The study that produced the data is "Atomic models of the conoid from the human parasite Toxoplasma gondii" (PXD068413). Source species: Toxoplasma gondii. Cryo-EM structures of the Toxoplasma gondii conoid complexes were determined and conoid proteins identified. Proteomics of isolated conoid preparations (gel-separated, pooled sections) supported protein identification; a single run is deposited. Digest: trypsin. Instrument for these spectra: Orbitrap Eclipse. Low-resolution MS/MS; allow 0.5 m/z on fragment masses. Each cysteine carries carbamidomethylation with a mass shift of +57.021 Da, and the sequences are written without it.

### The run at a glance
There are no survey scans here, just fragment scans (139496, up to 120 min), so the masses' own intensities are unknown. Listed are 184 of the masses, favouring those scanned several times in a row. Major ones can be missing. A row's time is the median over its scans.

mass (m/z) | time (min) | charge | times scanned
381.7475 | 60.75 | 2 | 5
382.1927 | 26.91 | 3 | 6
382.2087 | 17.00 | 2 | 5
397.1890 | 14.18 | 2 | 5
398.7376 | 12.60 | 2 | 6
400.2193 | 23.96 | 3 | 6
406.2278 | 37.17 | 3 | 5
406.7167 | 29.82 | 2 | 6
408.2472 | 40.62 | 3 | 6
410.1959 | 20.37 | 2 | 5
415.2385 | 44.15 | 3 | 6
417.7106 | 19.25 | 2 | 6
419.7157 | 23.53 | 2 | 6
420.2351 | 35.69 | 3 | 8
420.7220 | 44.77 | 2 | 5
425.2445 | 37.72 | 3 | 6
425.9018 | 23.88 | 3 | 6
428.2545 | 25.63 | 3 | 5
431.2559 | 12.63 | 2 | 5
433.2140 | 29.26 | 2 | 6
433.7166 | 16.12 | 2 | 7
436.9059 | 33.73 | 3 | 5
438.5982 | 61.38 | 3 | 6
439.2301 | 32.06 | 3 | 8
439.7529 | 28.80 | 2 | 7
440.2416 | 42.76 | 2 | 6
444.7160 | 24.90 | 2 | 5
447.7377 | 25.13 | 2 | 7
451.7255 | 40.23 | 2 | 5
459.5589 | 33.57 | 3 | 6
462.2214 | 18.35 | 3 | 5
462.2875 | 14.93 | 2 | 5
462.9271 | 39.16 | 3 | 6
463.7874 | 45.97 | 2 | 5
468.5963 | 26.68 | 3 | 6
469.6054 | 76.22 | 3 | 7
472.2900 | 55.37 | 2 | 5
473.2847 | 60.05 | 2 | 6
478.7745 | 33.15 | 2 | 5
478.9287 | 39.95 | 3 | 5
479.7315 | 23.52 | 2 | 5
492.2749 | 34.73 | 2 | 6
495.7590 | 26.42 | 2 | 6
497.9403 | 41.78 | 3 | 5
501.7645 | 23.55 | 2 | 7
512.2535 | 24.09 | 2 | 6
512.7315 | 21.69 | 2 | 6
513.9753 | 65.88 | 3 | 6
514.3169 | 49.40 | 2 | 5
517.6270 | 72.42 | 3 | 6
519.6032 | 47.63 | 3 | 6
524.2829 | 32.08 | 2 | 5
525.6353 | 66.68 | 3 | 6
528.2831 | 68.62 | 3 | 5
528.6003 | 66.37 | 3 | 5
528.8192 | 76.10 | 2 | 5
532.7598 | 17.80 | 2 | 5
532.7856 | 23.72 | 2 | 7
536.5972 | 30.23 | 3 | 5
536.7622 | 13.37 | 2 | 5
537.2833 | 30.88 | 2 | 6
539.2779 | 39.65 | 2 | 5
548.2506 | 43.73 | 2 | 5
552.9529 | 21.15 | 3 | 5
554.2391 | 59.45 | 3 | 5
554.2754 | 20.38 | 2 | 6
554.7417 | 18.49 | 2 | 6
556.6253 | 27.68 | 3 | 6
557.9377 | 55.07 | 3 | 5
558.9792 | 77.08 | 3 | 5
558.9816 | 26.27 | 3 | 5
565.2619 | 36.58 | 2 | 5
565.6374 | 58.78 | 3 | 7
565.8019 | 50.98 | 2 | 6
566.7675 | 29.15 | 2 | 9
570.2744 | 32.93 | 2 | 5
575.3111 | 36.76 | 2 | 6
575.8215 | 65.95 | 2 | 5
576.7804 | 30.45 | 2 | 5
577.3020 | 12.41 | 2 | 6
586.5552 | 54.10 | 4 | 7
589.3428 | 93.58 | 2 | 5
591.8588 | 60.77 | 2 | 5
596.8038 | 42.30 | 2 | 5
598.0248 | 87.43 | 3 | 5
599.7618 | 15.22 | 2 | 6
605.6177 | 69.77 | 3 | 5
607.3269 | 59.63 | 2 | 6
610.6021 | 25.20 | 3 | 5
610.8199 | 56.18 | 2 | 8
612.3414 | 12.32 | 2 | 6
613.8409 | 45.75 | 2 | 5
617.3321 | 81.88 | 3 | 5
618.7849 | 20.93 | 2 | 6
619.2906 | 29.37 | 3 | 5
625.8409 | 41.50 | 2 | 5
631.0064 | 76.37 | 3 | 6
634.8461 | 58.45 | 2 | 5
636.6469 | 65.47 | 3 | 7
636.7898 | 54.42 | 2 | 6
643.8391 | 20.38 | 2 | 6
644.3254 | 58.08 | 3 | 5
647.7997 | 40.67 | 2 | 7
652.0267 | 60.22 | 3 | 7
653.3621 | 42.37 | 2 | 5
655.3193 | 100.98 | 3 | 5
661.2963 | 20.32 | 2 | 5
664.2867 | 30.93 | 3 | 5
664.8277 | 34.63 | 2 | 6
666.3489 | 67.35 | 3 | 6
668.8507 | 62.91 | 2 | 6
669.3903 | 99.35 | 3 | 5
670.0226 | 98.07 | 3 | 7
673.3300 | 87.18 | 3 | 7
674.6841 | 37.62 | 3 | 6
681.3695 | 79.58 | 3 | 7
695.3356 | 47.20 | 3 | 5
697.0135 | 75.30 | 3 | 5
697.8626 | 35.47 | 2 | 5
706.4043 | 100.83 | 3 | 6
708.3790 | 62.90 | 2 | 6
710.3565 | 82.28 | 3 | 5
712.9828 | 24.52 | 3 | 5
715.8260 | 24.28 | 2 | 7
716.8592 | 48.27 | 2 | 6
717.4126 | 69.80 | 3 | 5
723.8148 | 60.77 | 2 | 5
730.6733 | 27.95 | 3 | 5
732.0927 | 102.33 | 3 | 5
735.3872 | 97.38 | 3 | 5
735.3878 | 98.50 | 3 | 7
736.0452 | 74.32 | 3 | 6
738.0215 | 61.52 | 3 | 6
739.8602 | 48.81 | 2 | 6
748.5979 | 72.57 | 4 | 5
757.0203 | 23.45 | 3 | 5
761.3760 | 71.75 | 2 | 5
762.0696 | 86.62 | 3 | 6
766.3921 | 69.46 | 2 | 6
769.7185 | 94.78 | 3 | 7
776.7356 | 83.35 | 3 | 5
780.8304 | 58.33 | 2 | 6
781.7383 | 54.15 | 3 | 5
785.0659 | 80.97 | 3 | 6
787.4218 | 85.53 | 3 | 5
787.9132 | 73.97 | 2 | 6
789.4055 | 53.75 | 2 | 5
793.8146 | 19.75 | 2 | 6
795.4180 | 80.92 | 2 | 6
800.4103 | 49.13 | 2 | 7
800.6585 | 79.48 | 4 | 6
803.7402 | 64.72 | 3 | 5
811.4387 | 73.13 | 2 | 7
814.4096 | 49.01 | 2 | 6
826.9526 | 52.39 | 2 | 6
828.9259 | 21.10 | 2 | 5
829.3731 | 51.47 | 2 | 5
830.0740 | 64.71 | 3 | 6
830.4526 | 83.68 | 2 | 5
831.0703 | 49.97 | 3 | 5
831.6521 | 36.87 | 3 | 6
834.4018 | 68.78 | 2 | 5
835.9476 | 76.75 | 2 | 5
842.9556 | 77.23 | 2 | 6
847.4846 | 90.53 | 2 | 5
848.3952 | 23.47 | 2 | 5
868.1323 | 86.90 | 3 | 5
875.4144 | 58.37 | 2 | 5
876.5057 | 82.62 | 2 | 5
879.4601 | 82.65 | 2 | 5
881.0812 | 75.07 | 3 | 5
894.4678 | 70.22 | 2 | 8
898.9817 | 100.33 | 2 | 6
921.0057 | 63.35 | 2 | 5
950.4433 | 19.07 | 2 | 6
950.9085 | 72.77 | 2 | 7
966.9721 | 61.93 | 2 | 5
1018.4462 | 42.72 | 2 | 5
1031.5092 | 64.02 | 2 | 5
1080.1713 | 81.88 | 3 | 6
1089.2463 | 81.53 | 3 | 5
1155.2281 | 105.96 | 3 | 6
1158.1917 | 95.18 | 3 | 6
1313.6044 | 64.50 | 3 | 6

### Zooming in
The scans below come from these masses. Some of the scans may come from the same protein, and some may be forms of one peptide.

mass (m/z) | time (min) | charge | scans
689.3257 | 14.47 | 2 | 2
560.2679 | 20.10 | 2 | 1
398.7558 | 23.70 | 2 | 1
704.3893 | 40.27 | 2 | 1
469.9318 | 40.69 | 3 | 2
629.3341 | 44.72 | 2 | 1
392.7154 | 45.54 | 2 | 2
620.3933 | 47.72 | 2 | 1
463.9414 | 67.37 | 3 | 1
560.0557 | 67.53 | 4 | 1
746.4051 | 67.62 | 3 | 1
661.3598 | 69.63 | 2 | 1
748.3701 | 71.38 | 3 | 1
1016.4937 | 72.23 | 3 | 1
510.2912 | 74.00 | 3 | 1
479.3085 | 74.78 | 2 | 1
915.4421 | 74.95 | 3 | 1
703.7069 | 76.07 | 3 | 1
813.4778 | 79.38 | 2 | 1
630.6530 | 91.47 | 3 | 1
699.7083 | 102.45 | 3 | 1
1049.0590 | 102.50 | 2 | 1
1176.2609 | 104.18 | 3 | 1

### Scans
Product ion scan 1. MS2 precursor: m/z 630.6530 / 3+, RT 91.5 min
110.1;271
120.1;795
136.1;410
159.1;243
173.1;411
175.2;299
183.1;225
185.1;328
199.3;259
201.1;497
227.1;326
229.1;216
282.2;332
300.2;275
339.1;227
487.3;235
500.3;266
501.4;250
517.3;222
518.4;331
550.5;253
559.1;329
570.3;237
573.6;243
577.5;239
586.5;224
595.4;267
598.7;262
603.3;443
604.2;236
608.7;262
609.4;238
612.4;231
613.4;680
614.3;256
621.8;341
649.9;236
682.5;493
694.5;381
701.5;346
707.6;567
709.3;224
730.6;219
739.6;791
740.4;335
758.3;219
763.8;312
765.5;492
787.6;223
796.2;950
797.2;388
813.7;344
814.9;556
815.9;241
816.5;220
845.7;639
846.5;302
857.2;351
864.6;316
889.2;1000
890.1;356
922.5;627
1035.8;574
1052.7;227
Fragment ions: y1 +R at 175.2 | y5 at 595.4 | y6 +V at 694.5 | y8 +VA at 864.6 | y10²⁺ +DH at 559.1 | y11²⁺ +V at 608.7 | y13²⁺ +DF at 739.6 | y14²⁺ +L at 796.2 | y15²⁺ +V at 845.7 | y16²⁺ +S at 889.2 | b2 +LS at 201.1 | b3 +V at 300.2 | y13-H2O²⁺ at 730.6 | b2-H2O at 183.1 | a2 at 173.1 | a5 at 500.3 | y7 or b14²⁺ at 765.5 | immonium H at 110.1 | immonium F at 120.1
Shortlist:
1. LSVLDFVDHVAVM[Oxidation]SEGR - 99%
Source protein: ABC transporter transmembrane region domain-containing protein (TGME49_263740, S8GDA4)

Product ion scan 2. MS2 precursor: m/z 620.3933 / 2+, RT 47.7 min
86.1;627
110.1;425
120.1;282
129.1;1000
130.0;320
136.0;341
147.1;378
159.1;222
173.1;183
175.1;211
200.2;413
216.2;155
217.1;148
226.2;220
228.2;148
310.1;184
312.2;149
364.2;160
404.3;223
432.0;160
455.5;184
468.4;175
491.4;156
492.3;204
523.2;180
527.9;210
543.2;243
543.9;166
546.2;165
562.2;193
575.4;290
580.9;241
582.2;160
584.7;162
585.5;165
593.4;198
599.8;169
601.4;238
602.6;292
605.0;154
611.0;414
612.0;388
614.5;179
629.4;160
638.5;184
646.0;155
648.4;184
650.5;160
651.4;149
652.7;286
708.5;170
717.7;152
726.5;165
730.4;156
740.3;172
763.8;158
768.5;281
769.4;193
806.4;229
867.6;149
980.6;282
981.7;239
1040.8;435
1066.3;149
Fragment ions: y1 +K at 147.1 | y5 at 614.5 | y9 at 1040.8 | b2 +AK at 200.2 | b8 at 867.6 | b9 +L at 980.6 | y1-H2O at 129.1 | prec-H2O²⁺ at 611.0 | immonium L/I at 86.1
Shortlist:
1. AKGQQLLQLIK - 98%
Source protein: Transmembrane protein (TGME49_269690, S8F4H5)

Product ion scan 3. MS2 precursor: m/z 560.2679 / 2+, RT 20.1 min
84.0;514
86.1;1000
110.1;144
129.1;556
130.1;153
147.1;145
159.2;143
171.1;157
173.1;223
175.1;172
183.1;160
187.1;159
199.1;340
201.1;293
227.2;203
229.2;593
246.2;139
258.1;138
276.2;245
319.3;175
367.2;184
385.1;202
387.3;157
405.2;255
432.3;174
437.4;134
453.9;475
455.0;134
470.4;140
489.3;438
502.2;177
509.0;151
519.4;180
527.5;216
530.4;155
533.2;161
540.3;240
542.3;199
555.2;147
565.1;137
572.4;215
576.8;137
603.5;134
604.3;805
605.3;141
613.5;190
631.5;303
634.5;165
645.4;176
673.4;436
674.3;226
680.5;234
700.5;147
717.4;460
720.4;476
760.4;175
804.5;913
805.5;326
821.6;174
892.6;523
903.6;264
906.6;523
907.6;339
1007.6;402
Fragment ions: y1 +R at 175.1 | y2 +A at 246.2 | y4 +NE at 489.3 | y5 +D at 604.3 | y6 +L at 717.4 | y7 +S at 804.5 | y8 +V at 903.6 | b6 at 631.5 | y2-NH3 at 229.2 | b2-H2O at 199.1 | immonium L/I at 86.1 | y5+i at 605.3 | y7+i at 805.5
Shortlist:
1. ESVSLDNEAR - 99%
Source protein: Transmembrane protein (TGME49_269690, S8F4H5)

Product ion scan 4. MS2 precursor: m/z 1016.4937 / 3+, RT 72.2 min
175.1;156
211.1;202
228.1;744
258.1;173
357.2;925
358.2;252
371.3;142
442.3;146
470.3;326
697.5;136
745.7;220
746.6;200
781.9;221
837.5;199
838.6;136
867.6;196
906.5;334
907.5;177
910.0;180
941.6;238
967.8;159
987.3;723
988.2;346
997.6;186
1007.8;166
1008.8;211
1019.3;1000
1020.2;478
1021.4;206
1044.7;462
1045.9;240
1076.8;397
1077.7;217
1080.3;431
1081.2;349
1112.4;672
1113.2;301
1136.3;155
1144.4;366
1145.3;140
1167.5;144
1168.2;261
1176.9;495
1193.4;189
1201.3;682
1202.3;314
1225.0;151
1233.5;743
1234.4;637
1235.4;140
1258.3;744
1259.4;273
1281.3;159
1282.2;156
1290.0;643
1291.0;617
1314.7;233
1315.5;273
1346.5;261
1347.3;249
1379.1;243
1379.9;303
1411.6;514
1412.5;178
Fragment ions: y1 +R at 175.1 | y7 at 906.5 | y9 +DD at 1136.3 | y15²⁺ at 867.6 | y18²⁺ +GVM[Oxidation] at 1019.3 | y19²⁺ +D at 1076.8 | y20²⁺ +A at 1112.4 | y22²⁺ +NQ at 1233.5 | y23²⁺ +L at 1290.0 | y24²⁺ +I at 1346.5 | b2 +VQ at 228.1 | b3 +E at 357.2 | b4 +I at 470.3 | b6 +LN at 697.5 | b11 at 1167.5 | b12 +M[Oxidation] at 1314.7 | b2-NH3 at 211.1 | a4 at 442.3 | b3+i at 358.2 | y7+i at 907.5
Shortlist:
1. VQEILNQADGVM[Oxidation]ATAPTRDDAAWFQQR - 99%
Source protein: Transmembrane protein (TGME49_269690, S8F4H5)

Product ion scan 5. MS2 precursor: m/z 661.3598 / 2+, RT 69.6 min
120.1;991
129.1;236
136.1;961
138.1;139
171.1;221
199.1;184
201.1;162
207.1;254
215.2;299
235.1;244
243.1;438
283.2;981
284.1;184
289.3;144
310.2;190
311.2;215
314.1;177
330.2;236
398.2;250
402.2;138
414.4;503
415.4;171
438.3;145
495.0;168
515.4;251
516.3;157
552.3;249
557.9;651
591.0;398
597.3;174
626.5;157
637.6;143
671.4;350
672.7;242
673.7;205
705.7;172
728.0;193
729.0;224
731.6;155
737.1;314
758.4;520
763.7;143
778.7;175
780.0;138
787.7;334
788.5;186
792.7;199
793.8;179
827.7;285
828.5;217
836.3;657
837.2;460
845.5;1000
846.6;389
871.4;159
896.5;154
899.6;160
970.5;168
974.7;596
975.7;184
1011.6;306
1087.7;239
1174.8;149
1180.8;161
Fragment ions: y2 +NR at 289.3 | y3 +L at 402.2 | y4 +L at 515.4 | y6 +GV at 671.4 | y7 +S at 758.4 | y8 +S at 845.5 | y9 +E at 974.7 | y10 +L at 1087.7 | b2 +FS at 235.1 | b3-H2O at 330.2 | a2 at 207.1 | y8+i at 846.6 | y9+i at 975.7
Shortlist:
1. FSLESSGVLLNR - 99%
Source protein: ABC transporter transmembrane region domain-containing protein (TGME49_263740, S8GDA4)

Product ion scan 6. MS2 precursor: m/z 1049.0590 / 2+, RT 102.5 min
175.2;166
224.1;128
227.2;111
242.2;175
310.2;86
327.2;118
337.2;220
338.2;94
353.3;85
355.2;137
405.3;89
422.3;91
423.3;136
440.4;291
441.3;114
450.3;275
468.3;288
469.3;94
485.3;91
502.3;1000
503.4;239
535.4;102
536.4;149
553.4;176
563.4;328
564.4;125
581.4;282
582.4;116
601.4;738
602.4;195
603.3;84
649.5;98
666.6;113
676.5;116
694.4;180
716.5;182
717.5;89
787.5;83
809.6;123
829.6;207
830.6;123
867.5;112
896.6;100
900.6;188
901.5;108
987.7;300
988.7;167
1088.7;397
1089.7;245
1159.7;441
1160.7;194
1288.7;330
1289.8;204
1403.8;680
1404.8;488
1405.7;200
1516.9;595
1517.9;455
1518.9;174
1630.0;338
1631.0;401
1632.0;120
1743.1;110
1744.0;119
Fragment ions: y1 +R at 175.2 | y3 +TE at 405.3 | y4 +P at 502.3 | y5 +V at 601.4 | y6 +D at 716.5 | y7 +L at 829.6 | y8 +A at 900.6 | y9 +S at 987.7 | y10 +T at 1088.7 | y11 +A at 1159.7 | y12 +E at 1288.7 | y13 +D at 1403.8 | y14 +L at 1516.9 | y15 +L at 1630.0 | y16 +L at 1743.1 | b3 +GPS at 242.2 | b5 +LL at 468.3 | b6 +L at 581.4 | b8 +LD at 809.6 | y4-NH3 at 485.3 | b3-H2O at 224.1 | b5-H2O at 450.3 | b6-H2O at 563.4 | b7-H2O at 676.5 | a4 at 327.2 | a5 at 440.4 | a6 at 553.4 | a7 at 666.6 | b5+i at 469.3 | y4+i at 503.4 | b6-H2O+i at 564.4 | b6+i at 582.4 | y5+i at 602.4 | y6+i at 717.5 | y7+i at 830.6 | y8+i at 901.5 | y9+i at 988.7 | y10+i at 1089.7 | y11+i at 1160.7 | y12+i at 1289.8 | y13+i at 1404.8 | y14+i at 1517.9 | y15+i at 1631.0 | y16+i at 1744.0
Shortlist:
1. GPSLLLLDEATSALDVPTER - 99%
Source protein: ABC transporter transmembrane region domain-containing protein (TGME49_263740, S8GDA4)

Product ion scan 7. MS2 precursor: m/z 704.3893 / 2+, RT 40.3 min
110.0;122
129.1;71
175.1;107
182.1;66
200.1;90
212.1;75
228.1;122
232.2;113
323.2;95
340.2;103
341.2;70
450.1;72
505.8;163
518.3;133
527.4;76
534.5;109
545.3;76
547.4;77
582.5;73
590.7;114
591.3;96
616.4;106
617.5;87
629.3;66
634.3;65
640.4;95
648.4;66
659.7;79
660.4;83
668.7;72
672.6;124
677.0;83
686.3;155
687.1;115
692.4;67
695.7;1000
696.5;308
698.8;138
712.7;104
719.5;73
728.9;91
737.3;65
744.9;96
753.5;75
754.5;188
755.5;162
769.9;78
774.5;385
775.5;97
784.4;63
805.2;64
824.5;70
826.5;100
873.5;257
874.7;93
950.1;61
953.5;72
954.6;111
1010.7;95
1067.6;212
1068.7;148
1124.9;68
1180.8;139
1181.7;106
Fragment ions: y1 +R at 175.1 | y2 +G at 232.2 | y5 +ALE at 545.3 | y7 +TQ at 774.5 | y8 +V at 873.5 | y9 +H at 1010.7 | y9²⁺ at 505.8 | y10 +G at 1067.6 | y10²⁺ at 534.5 | y11 +L at 1180.8 | y12²⁺ +V at 640.4 | b2 +QV at 228.1 | b3 +L at 341.2 | y5-H2O at 527.4 | b3-H2O at 323.2 | b5-NH3 at 518.3 | b6-H2O at 616.4 | a2 at 200.1 | prec-H2O²⁺ at 695.7 | immonium H at 110.0 | y7+i at 775.5 | y8+i at 874.7 | y10+i at 1068.7 | y11+i at 1181.7
Shortlist:
1. QVLGHVTQALEGR - 99%
Source protein: ABC transporter transmembrane region domain-containing protein (TGME49_263740, S8GDA4)

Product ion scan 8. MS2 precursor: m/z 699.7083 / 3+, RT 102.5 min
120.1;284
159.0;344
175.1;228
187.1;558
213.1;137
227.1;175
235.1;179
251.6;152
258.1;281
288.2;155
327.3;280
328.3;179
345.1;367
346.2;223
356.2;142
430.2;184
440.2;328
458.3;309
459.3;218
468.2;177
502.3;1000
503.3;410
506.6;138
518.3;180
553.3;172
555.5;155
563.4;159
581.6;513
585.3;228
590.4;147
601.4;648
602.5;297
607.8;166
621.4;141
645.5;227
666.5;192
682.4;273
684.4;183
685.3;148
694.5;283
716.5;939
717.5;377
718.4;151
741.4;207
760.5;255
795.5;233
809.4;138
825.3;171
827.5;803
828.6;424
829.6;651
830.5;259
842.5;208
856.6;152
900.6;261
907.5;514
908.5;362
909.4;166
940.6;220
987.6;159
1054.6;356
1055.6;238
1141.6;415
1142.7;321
The same neutral mass as scan 6, at another charge and at about the same time. Shared peaks include scan 6's b8, y1, y4, y5, y6, y7, y8 and y9.
Fragment ions: y1 +R at 175.1 | y4 +PTE at 502.3 | y5 +V at 601.4 | y6 +D at 716.5 | y7 +L at 829.6 | y8 +A at 900.6 | y9 +S at 987.6 | b6 at 581.6 | b7 +L at 694.5 | b8 +D at 809.4 | b6-H2O at 563.4 | b12-H2O²⁺ at 590.4 | b14-H2O²⁺ at 682.4 | a4 at 327.3 | a7 at 666.5 | y4+i at 503.3 | y5+i at 602.5 | y6+i at 717.5 | y7+i at 830.5
Shortlist:
1. GPSLLLLDEATSALDVPTER - 99%
Source protein: ABC transporter transmembrane region domain-containing protein (TGME49_263740, S8GDA4)

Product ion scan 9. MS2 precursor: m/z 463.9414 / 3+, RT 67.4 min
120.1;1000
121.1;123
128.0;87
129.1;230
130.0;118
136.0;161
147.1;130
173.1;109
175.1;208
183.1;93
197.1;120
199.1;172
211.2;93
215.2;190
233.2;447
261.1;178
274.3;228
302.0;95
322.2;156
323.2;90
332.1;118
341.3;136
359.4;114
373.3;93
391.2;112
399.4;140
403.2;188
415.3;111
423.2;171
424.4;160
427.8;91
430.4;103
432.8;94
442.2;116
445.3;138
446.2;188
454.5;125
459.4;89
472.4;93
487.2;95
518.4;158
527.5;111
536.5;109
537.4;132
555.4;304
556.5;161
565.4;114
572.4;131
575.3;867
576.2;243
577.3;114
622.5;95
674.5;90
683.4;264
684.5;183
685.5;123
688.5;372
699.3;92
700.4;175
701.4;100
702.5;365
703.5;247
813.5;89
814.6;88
Fragment ions: y1 +R at 175.1 | y2 +V at 274.3 | y3 +E at 403.2 | y4 +D at 518.4 | y5 +G at 575.3 | y6 +L at 688.5 | b3 +KLV at 341.3 | b5 +TL at 555.4 | b6 +F at 702.5 | b5-H2O at 537.4 | immonium F at 120.1 | y5+i at 576.2
Shortlist:
1. KLVTLFLGDEVR - 99%
Source protein: Transmembrane protein (TGME49_269690, S8F4H5)

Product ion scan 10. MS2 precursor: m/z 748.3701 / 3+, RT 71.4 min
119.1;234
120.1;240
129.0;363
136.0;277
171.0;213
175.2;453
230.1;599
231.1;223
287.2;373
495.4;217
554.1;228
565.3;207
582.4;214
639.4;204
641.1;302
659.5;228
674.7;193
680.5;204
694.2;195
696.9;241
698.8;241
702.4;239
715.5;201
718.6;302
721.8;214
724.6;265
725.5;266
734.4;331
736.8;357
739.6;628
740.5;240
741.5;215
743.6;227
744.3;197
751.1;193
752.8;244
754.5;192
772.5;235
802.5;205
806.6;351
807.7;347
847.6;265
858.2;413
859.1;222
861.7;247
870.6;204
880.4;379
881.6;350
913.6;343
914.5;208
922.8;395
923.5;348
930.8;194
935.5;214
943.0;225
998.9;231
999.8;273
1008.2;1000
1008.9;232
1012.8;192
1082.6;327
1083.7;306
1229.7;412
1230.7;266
Fragment ions: y1 +R at 175.2 | y8 at 935.5 | y9 +F at 1082.6 | y10 +F at 1229.7 | y12²⁺ +NK at 736.8 | y15²⁺ +TAA at 858.2 | y16²⁺ +E at 922.8 | b2 +TQ at 230.1 | b3 +G at 287.2 | b8 at 772.5 | y6-NH3 at 702.4 | y7 or b15²⁺ at 806.6 | immonium F at 120.1 | y10+i at 1230.7
Shortlist:
1. TQGIETAANKFFESSTQLDR - 99%
Source protein: Transmembrane protein (TGME49_269690, S8F4H5)

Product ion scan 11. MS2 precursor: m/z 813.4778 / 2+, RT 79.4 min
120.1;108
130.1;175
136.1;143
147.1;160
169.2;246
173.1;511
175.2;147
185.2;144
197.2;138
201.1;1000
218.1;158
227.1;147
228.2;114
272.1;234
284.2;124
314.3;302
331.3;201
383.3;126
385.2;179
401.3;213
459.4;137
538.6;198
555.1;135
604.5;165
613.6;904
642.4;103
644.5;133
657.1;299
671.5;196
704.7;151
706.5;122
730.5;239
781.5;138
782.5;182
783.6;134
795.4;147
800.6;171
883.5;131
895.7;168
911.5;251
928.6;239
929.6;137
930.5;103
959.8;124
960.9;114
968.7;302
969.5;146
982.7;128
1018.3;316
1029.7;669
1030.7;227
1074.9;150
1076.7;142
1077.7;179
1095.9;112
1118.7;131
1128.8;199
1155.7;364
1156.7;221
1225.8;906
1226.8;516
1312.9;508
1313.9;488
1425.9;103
Fragment ions: y1 +K at 147.1 | y2 +A at 218.1 | y3 +L at 331.3 | y6 +NLL at 671.5 | y7 +E at 800.6 | y8 +Q at 928.6 | y9 +T at 1029.7 | y10 +V at 1128.8 | y11 +P at 1225.8 | y11²⁺ at 613.6 | y12 +S at 1312.9 | y12²⁺ at 657.1 | y13 +I at 1425.9 | b2 +SL at 201.1 | b3 +I at 314.3 | b4 +S at 401.3 | y1-NH3 at 130.1 | y7-H2O at 782.5 | b4-H2O at 383.3 | a2 at 173.1 | y8+i at 929.6 | y9+i at 1030.7 | y11+i at 1226.8 | y12+i at 1313.9
Shortlist:
1. SLISPVTQENLLLAK - 99%
Source protein: ABC transporter transmembrane region domain-containing protein (TGME49_263740, S8GDA4)

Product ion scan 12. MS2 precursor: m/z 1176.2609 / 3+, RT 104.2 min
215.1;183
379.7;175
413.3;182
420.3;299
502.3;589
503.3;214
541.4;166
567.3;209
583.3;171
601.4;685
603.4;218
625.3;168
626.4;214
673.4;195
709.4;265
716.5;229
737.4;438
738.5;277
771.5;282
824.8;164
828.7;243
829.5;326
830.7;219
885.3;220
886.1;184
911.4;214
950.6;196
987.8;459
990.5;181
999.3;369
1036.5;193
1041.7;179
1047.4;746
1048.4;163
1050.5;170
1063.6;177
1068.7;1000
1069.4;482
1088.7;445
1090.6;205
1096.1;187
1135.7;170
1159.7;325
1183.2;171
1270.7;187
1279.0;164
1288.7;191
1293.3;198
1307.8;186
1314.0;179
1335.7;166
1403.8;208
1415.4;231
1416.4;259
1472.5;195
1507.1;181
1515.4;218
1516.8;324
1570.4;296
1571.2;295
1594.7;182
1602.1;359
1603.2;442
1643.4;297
Compared with scan 6, the neutral mass is about 1429.66 Da heavier. Recurring here: scan 6's y5, y6, y7, y10, y11, y12, y13 and y14.
Fragment ions: y4 at 502.3 | y5 +V at 601.4 | y6 +D at 716.5 | y7 +L at 829.5 | y10 +TSA at 1088.7 | y11 +A at 1159.7 | y12 +E at 1288.7 | y13 +D at 1403.8 | y14 +L at 1516.8 | y23³⁺ at 828.7 | y26²⁺ +CGE at 1415.4 | y28²⁺ +SL at 1515.4 | y30²⁺ +SA at 1594.7 | y30³⁺ at 1063.6 | b6-H2O at 567.3 | b24²⁺ or y12-H2O at 1270.7 | y4+i at 503.3
Shortlist:
1. ELPSASLCGEETRGPSLLLLDEATSALDVPTER - 90%
Source protein: ABC transporter transmembrane region domain-containing protein (TGME49_263740, S8GDA4)

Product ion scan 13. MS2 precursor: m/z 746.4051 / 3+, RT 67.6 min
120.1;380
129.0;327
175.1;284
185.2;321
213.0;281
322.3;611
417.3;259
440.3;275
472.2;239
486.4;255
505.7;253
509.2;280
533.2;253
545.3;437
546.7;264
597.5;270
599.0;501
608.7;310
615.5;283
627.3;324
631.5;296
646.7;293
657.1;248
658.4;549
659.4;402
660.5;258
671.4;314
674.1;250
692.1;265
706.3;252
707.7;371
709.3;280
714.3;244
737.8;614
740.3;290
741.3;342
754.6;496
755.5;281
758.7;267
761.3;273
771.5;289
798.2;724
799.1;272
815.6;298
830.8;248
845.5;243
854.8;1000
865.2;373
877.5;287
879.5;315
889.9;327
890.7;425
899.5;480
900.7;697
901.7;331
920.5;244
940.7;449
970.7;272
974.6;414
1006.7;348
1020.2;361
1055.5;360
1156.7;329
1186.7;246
Fragment ions: y3 +NRK at 417.3 | y4 +Q at 545.3 | y5 +L at 658.4 | y6 +I at 771.5 | y7 +Q at 899.5 | y8 +A at 970.7 | y10 +DA at 1156.7 | y12²⁺ +LA at 671.4 | y16²⁺ at 865.2 | y17²⁺ +A at 900.7 | y18³⁺ +H at 646.7 | b5 at 509.2 | b7 +LS at 709.3 | b10²⁺ +STL at 505.7 | b12²⁺ +AD at 599.0 | y1-H2O at 129.0
Shortlist:
1. AQTHALSSTLADAAQILQNRK - 99%
Source protein: ABC transporter transmembrane region domain-containing protein (TGME49_263740, S8GDA4)

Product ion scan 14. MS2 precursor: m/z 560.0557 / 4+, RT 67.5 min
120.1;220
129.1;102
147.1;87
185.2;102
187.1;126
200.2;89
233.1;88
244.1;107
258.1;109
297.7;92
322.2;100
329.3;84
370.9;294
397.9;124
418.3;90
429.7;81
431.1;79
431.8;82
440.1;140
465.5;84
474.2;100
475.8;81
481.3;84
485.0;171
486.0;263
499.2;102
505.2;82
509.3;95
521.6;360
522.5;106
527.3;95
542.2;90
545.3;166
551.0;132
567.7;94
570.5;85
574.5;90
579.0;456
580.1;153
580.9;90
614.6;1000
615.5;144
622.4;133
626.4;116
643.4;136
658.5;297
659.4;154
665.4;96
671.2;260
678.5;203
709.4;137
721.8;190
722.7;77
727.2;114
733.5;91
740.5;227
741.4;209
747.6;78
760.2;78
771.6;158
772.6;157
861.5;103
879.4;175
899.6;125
The same neutral mass as scan 13, at another charge and at about the same time. Shared peaks include that scan's b5, b7, y4, y5, y6, y7 and y12²⁺.
Fragment ions: y1 +K at 147.1 | y4 +QNR at 545.3 | y5 +L at 658.5 | y6 +I at 771.6 | y7 +Q at 899.6 | y8²⁺ +A at 486.0 | y9²⁺ +A at 521.6 | y10²⁺ +D at 579.0 | y11²⁺ +A at 614.6 | y12²⁺ +L at 671.2 | b2 +AQ at 200.2 | b5 +THA at 509.3 | b6 +L at 622.4 | b7 +S at 709.4 | y1-H2O at 129.1 | b9-H2O at 879.4 | y5+i at 659.4
Shortlist:
1. AQTHALSSTLADAAQILQNRK - 99%
Source protein: ABC transporter transmembrane region domain-containing protein (TGME49_263740, S8GDA4)

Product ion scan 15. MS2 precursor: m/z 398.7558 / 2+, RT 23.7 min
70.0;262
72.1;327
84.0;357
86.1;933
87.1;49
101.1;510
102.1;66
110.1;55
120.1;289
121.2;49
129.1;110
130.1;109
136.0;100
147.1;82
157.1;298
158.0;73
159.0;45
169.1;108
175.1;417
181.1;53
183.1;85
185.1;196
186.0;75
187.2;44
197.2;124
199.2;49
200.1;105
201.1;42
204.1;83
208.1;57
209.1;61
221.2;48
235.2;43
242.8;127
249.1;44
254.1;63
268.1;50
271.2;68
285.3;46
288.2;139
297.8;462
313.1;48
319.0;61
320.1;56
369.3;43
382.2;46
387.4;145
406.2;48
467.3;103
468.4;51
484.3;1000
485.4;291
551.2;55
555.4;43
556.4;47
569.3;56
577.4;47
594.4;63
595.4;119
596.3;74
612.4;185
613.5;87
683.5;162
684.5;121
Fragment ions: y1 +R at 175.1 | y2 +L at 288.2 | y3 +V at 387.4 | y4 +P at 484.3 | y4²⁺ at 242.8 | y5 +Q at 612.4 | y6 +A at 683.5 | b2 +LA at 185.1 | b3 +Q at 313.1 | y2-NH3 at 271.2 | y3-H2O at 369.3 | y4-NH3 at 467.3 | a3 at 285.3 | a4 at 382.2 | a2 or y1-H2O at 157.1 | immonium P at 70.0 | immonium V at 72.1 | y4+i at 485.4 | y5+i at 613.5
Shortlist:
1. LAQPVLR - 98%
Source protein: ABC transporter transmembrane region domain-containing protein (TGME49_263740, S8GDA4)

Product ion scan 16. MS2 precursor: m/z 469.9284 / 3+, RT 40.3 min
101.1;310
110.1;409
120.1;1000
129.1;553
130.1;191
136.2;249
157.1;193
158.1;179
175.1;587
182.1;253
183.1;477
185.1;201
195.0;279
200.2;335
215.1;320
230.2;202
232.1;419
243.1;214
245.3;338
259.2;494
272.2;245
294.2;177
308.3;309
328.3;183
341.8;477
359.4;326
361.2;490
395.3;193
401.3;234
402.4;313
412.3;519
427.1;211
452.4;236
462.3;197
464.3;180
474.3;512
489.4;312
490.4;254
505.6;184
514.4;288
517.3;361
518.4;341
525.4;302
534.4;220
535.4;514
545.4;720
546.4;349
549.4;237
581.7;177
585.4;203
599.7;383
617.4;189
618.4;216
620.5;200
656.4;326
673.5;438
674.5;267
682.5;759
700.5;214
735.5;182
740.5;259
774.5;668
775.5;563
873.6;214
Same neutral mass as scan 7, at another charge and at about the same time. Recurring here: that scan's y1, y2, y5, y7, y8 and y10²⁺.
Fragment ions: y1 +R at 175.1 | y2 +G at 232.1 | y3 +E at 361.2 | y4 +L at 474.3 | y5 +A at 545.4 | y6 +Q at 673.5 | y7 +T at 774.5 | y8 +V at 873.6 | y10²⁺ +GH at 534.4 | b5 at 535.4 | b7 +VT at 735.5 | y1-H2O at 157.1 | y6-H2O²⁺ at 328.3 | b5-H2O at 517.3 | a1 at 101.1 | a2 at 200.2 | b12²⁺ or b6-NH3 at 617.4 | prec-H2O³⁺ at 464.3 | immonium H at 110.1 | y5+i at 546.4
Shortlist:
1. QVLGHVTQALEGR - 99%
Source protein: ABC transporter transmembrane region domain-containing protein (TGME49_263740, S8GDA4)

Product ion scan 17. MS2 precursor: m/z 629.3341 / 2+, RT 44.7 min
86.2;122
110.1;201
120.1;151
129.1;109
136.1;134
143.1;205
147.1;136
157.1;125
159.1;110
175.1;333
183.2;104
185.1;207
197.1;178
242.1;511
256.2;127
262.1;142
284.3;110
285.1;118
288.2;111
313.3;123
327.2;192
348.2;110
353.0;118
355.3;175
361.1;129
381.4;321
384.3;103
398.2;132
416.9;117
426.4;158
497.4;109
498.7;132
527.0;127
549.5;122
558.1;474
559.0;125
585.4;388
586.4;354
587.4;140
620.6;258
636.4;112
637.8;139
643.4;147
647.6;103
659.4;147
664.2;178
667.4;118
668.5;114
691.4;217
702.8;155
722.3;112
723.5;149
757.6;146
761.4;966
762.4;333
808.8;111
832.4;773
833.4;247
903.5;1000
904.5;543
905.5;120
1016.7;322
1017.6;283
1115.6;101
Fragment ions: y1 +R at 175.1 | y2 +L at 288.2 | y5 +CSE at 664.2 | y6 +P at 761.4 | y6²⁺ at 381.4 | y7 +A at 832.4 | y7²⁺ at 416.9 | y8 +A at 903.5 | y9 +L at 1016.7 | y10 +V at 1115.6 | y10²⁺ at 558.1 | b2 +AA at 143.1 | b3 +V at 242.1 | b4 +L at 355.3 | b5 +A at 426.4 | b6 +A at 497.4 | y1-H2O at 157.1 | a4 at 327.2 | a5 at 398.2 | prec-H2O²⁺ at 620.6 | immonium L/I at 86.2 | y6+i at 762.4 | y7+i at 833.4 | y8+i at 904.5
Shortlist:
1. AAVLAAPCSELR - 99%
Source protein: ABC transporter transmembrane region domain-containing protein (TGME49_263740, S8GDA4)

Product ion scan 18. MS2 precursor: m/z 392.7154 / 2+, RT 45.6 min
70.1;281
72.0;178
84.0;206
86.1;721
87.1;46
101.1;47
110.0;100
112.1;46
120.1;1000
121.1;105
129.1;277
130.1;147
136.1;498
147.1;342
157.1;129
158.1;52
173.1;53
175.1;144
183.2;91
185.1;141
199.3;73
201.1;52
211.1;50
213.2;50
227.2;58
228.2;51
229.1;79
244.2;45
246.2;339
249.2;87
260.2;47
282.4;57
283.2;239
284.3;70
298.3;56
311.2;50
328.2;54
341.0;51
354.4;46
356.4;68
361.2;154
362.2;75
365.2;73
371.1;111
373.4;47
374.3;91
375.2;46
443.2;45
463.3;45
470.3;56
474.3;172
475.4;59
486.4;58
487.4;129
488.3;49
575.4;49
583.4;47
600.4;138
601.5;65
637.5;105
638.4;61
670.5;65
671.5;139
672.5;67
Fragment ions: none made
Shortlist: no reliable match

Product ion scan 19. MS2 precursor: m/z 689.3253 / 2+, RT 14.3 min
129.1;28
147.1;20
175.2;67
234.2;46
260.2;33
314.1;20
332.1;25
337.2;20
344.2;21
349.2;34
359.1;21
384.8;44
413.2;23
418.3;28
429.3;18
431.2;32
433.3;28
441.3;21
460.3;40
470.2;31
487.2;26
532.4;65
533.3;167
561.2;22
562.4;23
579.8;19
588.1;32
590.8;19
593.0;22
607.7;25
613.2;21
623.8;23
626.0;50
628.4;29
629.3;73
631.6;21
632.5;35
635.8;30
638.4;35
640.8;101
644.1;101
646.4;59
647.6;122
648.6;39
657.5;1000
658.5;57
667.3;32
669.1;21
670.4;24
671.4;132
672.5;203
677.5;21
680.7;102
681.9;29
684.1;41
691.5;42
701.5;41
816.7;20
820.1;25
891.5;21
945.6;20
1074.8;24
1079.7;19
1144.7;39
Fragment ions: y1 +R at 175.2 | y4 +PSQ at 487.2 | y6 +LT at 701.5 | b3 +M[Oxidation]RE at 433.3 | b7 at 891.5 | y4-NH3 at 470.2 | prec-H2O²⁺ at 680.7
Shortlist:
1. M[Oxidation]REEDLTPSQR - 90%
Source protein: Transmembrane protein (TGME49_269690, S8F4H5)

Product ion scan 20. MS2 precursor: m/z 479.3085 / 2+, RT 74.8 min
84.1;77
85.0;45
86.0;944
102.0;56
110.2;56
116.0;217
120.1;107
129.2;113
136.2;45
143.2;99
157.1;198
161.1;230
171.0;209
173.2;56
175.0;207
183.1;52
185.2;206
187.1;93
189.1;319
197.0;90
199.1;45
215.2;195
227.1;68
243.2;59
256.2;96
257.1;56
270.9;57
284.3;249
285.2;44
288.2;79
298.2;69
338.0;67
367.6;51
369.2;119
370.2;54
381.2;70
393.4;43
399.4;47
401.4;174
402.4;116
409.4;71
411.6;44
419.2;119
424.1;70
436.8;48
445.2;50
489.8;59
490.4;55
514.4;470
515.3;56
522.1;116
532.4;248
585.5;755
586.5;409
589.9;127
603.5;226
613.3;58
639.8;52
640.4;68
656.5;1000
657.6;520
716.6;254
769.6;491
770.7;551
Fragment ions: y2 +LR at 288.2 | y3 +L at 401.4 | y4 +L at 514.4 | y5 +A at 585.5 | y6 +A at 656.5 | y7 +L at 769.6 | b2 +ST at 189.1 | y1-H2O at 157.1 | b2-H2O at 171.0 | a2 at 161.1 | immonium L/I at 86.0 | y4+i at 515.3 | y6+i at 657.6
Shortlist:
1. STLAALLLR - 99%
Source protein: ABC transporter transmembrane region domain-containing protein (TGME49_263740, S8GDA4)

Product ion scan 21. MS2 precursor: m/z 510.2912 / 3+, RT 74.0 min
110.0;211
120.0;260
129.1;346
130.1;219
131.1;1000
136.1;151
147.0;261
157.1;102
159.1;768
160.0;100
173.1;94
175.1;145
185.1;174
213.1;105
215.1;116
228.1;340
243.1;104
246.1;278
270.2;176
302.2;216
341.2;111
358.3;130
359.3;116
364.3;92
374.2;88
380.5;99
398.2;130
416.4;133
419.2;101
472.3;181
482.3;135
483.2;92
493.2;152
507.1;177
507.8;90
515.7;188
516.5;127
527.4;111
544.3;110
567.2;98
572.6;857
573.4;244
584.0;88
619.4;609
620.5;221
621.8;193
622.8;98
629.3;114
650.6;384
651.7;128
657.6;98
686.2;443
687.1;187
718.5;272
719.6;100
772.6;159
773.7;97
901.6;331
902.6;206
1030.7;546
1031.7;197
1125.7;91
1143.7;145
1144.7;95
Fragment ions: y1 +K at 147.0 | y2 +V at 246.1 | y3²⁺ +V at 173.1 | y4 +A at 416.4 | y5 +K at 544.3 | y6 +L at 657.6 | y7 +D at 772.6 | y8 +E at 901.6 | y9 +E at 1030.7 | y9²⁺ at 515.7 | y10 +I at 1143.7 | y10²⁺ at 572.6 | y11²⁺ +V at 621.8 | y12²⁺ +G at 650.6 | y13²⁺ +A at 686.2 | b2 +SA at 159.1 | b10²⁺ at 493.2 | y1-H2O at 129.1 | y2-H2O at 228.1 | y4-H2O at 398.2 | y5-NH3 at 527.4 | b12-H2O²⁺ at 584.0 | a2 at 131.1 | y7+i at 773.7 | y8+i at 902.6 | y9+i at 1031.7 | y10+i at 1144.7
Shortlist:
1. SAAGVIEEDLKAVVK - 99%
Source protein: Transmembrane protein (TGME49_269690, S8F4H5)

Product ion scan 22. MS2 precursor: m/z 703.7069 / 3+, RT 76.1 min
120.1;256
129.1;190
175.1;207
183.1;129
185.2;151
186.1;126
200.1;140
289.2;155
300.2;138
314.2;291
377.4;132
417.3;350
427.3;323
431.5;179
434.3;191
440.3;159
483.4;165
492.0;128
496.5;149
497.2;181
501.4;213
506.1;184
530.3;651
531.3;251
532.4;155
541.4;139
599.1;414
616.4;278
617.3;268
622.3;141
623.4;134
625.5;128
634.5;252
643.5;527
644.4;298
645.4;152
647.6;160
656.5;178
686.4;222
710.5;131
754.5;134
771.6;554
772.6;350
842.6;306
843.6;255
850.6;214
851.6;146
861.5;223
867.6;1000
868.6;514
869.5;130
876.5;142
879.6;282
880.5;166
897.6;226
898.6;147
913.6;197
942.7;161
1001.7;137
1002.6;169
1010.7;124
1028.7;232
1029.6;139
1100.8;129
Compared with scan 13, the neutral mass is about 128.09 Da lighter. The peaks in common include scan 13's b10²⁺ and b12²⁺. Shifted by that mass: scan 13's y3 to 289.2 (y2 here), y4 to 417.3 (y3 here), y5 to 530.3 (y4 here), y6 to 643.5 (y5 here), y7 to 771.6 (y6 here).
Fragment ions: y1 +R at 175.1 | y2 +N at 289.2 | y3 +Q at 417.3 | y4 +L at 530.3 | y5 +I at 643.5 | y6 +Q at 771.6 | y7 +A at 842.6 | y8 +A at 913.6 | y9 +D at 1028.7 | b2 +AQ at 200.1 | b6 at 622.3 | b9 +SST at 897.6 | b10²⁺ +L at 506.1 | b12²⁺ +AD at 599.1 | b13²⁺ +A at 634.5 | b2-NH3 at 183.1 | b11²⁺ or y10-H2O²⁺ at 541.4 | y5-H2O or b13-H2O²⁺ at 625.5 | y4+i at 531.3 | y6+i at 772.6 | b9+i at 898.6 | y9+i at 1029.6
Shortlist:
1. AQTHALSSTLADAAQILQNR - 99%
Source protein: ABC transporter transmembrane region domain-containing protein (TGME49_263740, S8GDA4)

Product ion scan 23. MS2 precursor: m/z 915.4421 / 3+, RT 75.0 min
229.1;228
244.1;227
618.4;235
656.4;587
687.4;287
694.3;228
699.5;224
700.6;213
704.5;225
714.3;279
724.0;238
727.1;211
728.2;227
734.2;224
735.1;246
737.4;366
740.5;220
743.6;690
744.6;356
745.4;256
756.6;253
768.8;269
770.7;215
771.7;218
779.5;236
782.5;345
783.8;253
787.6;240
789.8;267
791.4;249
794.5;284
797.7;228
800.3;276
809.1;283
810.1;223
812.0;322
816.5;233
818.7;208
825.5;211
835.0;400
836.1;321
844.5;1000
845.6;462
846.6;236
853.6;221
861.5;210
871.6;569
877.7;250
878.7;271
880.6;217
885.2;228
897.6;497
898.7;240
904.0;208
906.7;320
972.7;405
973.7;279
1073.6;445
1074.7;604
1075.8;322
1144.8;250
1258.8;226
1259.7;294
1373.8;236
Fragment ions: y6 at 656.4 | y8 +TS at 844.5 | y9 +Q at 972.7 | y10 +T at 1073.6 | y11 +A at 1144.8 | y12 +N at 1258.8 | b2 +EN at 244.1 | b11 at 1259.7 | b5-NH3 at 618.4 | b16-H2O²⁺ at 877.7 | y7 or b13²⁺ at 743.6 | b14²⁺ or y15²⁺ at 800.3 | y8+i at 845.6 | y9+i at 973.7
Shortlist:
1. ENVEYSVHADDLLNATQTSPAELAR via the M+1 peak - 70%
2. EN[Deamidated]VEYSVHADDLLNATQTSPAELAR - 15%
3. ENVEYSVHADDLLN[Deamidated]ATQTSPAELAR - 5%
A deamidated peptide is hard to tell from a heavier isotope of the unmodified one.
Source protein: ABC transporter transmembrane region domain-containing protein (TGME49_263740, S8GDA4)

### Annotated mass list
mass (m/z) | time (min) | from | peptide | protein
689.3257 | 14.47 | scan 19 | M[Oxidation]REEDLTPSQR | Transmembrane protein (S8F4H5)
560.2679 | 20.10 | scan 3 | ESVSLDNEAR | Transmembrane protein (S8F4H5)
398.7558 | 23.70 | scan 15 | LAQPVLR | ABC transporter transmembrane region domain-containing protein (S8GDA4)
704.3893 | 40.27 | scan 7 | QVLGHVTQALEGR | ABC transporter transmembrane region domain-containing protein (S8GDA4)
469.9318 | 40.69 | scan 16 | QVLGHVTQALEGR | ABC transporter transmembrane region domain-containing protein (S8GDA4)
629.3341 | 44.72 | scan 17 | AAVLAAPCSELR | ABC transporter transmembrane region domain-containing protein (S8GDA4)
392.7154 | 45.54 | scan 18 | not assigned | -
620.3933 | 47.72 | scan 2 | AKGQQLLQLIK | Transmembrane protein (S8F4H5)
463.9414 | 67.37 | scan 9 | KLVTLFLGDEVR | Transmembrane protein (S8F4H5)
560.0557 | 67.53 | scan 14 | AQTHALSSTLADAAQILQNRK | ABC transporter transmembrane region domain-containing protein (S8GDA4)
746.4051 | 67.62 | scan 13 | AQTHALSSTLADAAQILQNRK | ABC transporter transmembrane region domain-containing protein (S8GDA4)
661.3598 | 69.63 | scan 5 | FSLESSGVLLNR | ABC transporter transmembrane region domain-containing protein (S8GDA4)
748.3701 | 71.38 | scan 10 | TQGIETAANKFFESSTQLDR | Transmembrane protein (S8F4H5)
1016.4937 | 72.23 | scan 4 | VQEILNQADGVM[Oxidation]ATAPTRDDAAWFQQR | Transmembrane protein (S8F4H5)
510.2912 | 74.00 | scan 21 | SAAGVIEEDLKAVVK | Transmembrane protein (S8F4H5)
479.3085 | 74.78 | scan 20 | STLAALLLR | ABC transporter transmembrane region domain-containing protein (S8GDA4)
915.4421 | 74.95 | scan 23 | ENVEYSVHADDLLNATQTSPAELAR via the M+1 peak (uncertain) | ABC transporter transmembrane region domain-containing protein (S8GDA4)
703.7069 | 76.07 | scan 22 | AQTHALSSTLADAAQILQNR | ABC transporter transmembrane region domain-containing protein (S8GDA4)
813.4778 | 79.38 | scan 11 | SLISPVTQENLLLAK | ABC transporter transmembrane region domain-containing protein (S8GDA4)
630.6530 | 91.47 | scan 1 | LSVLDFVDHVAVM[Oxidation]SEGR | ABC transporter transmembrane region domain-containing protein (S8GDA4)
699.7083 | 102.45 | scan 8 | GPSLLLLDEATSALDVPTER | ABC transporter transmembrane region domain-containing protein (S8GDA4)
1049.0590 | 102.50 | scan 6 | GPSLLLLDEATSALDVPTER | ABC transporter transmembrane region domain-containing protein (S8GDA4)
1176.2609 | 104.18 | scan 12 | ELPSASLCGEETRGPSLLLLDEATSALDVPTER | ABC transporter transmembrane region domain-containing protein (S8GDA4)

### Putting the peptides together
- Scans 1, 5, 6, 7, 8, 11, 12, 13, 14, 15, 16, 17, 20, 22 and 23: 12 peptides of ABC transporter transmembrane region domain-containing protein (TGME49_263740, S8GDA4). These scans cover residues 452-463, 531-551, 739-745, 768-776, 802-816, 820-844, 906-951, 960-976 and 984-995 of its 1005 residues.
- Scans 2, 3, 4, 9, 10, 19 and 21: 7 peptides of Transmembrane protein (TGME49_269690, S8F4H5). These scans cover residues 106-116, 353-379, 412-423, 448-467, 499-513, 559-569 and 727-736 of its 865 residues.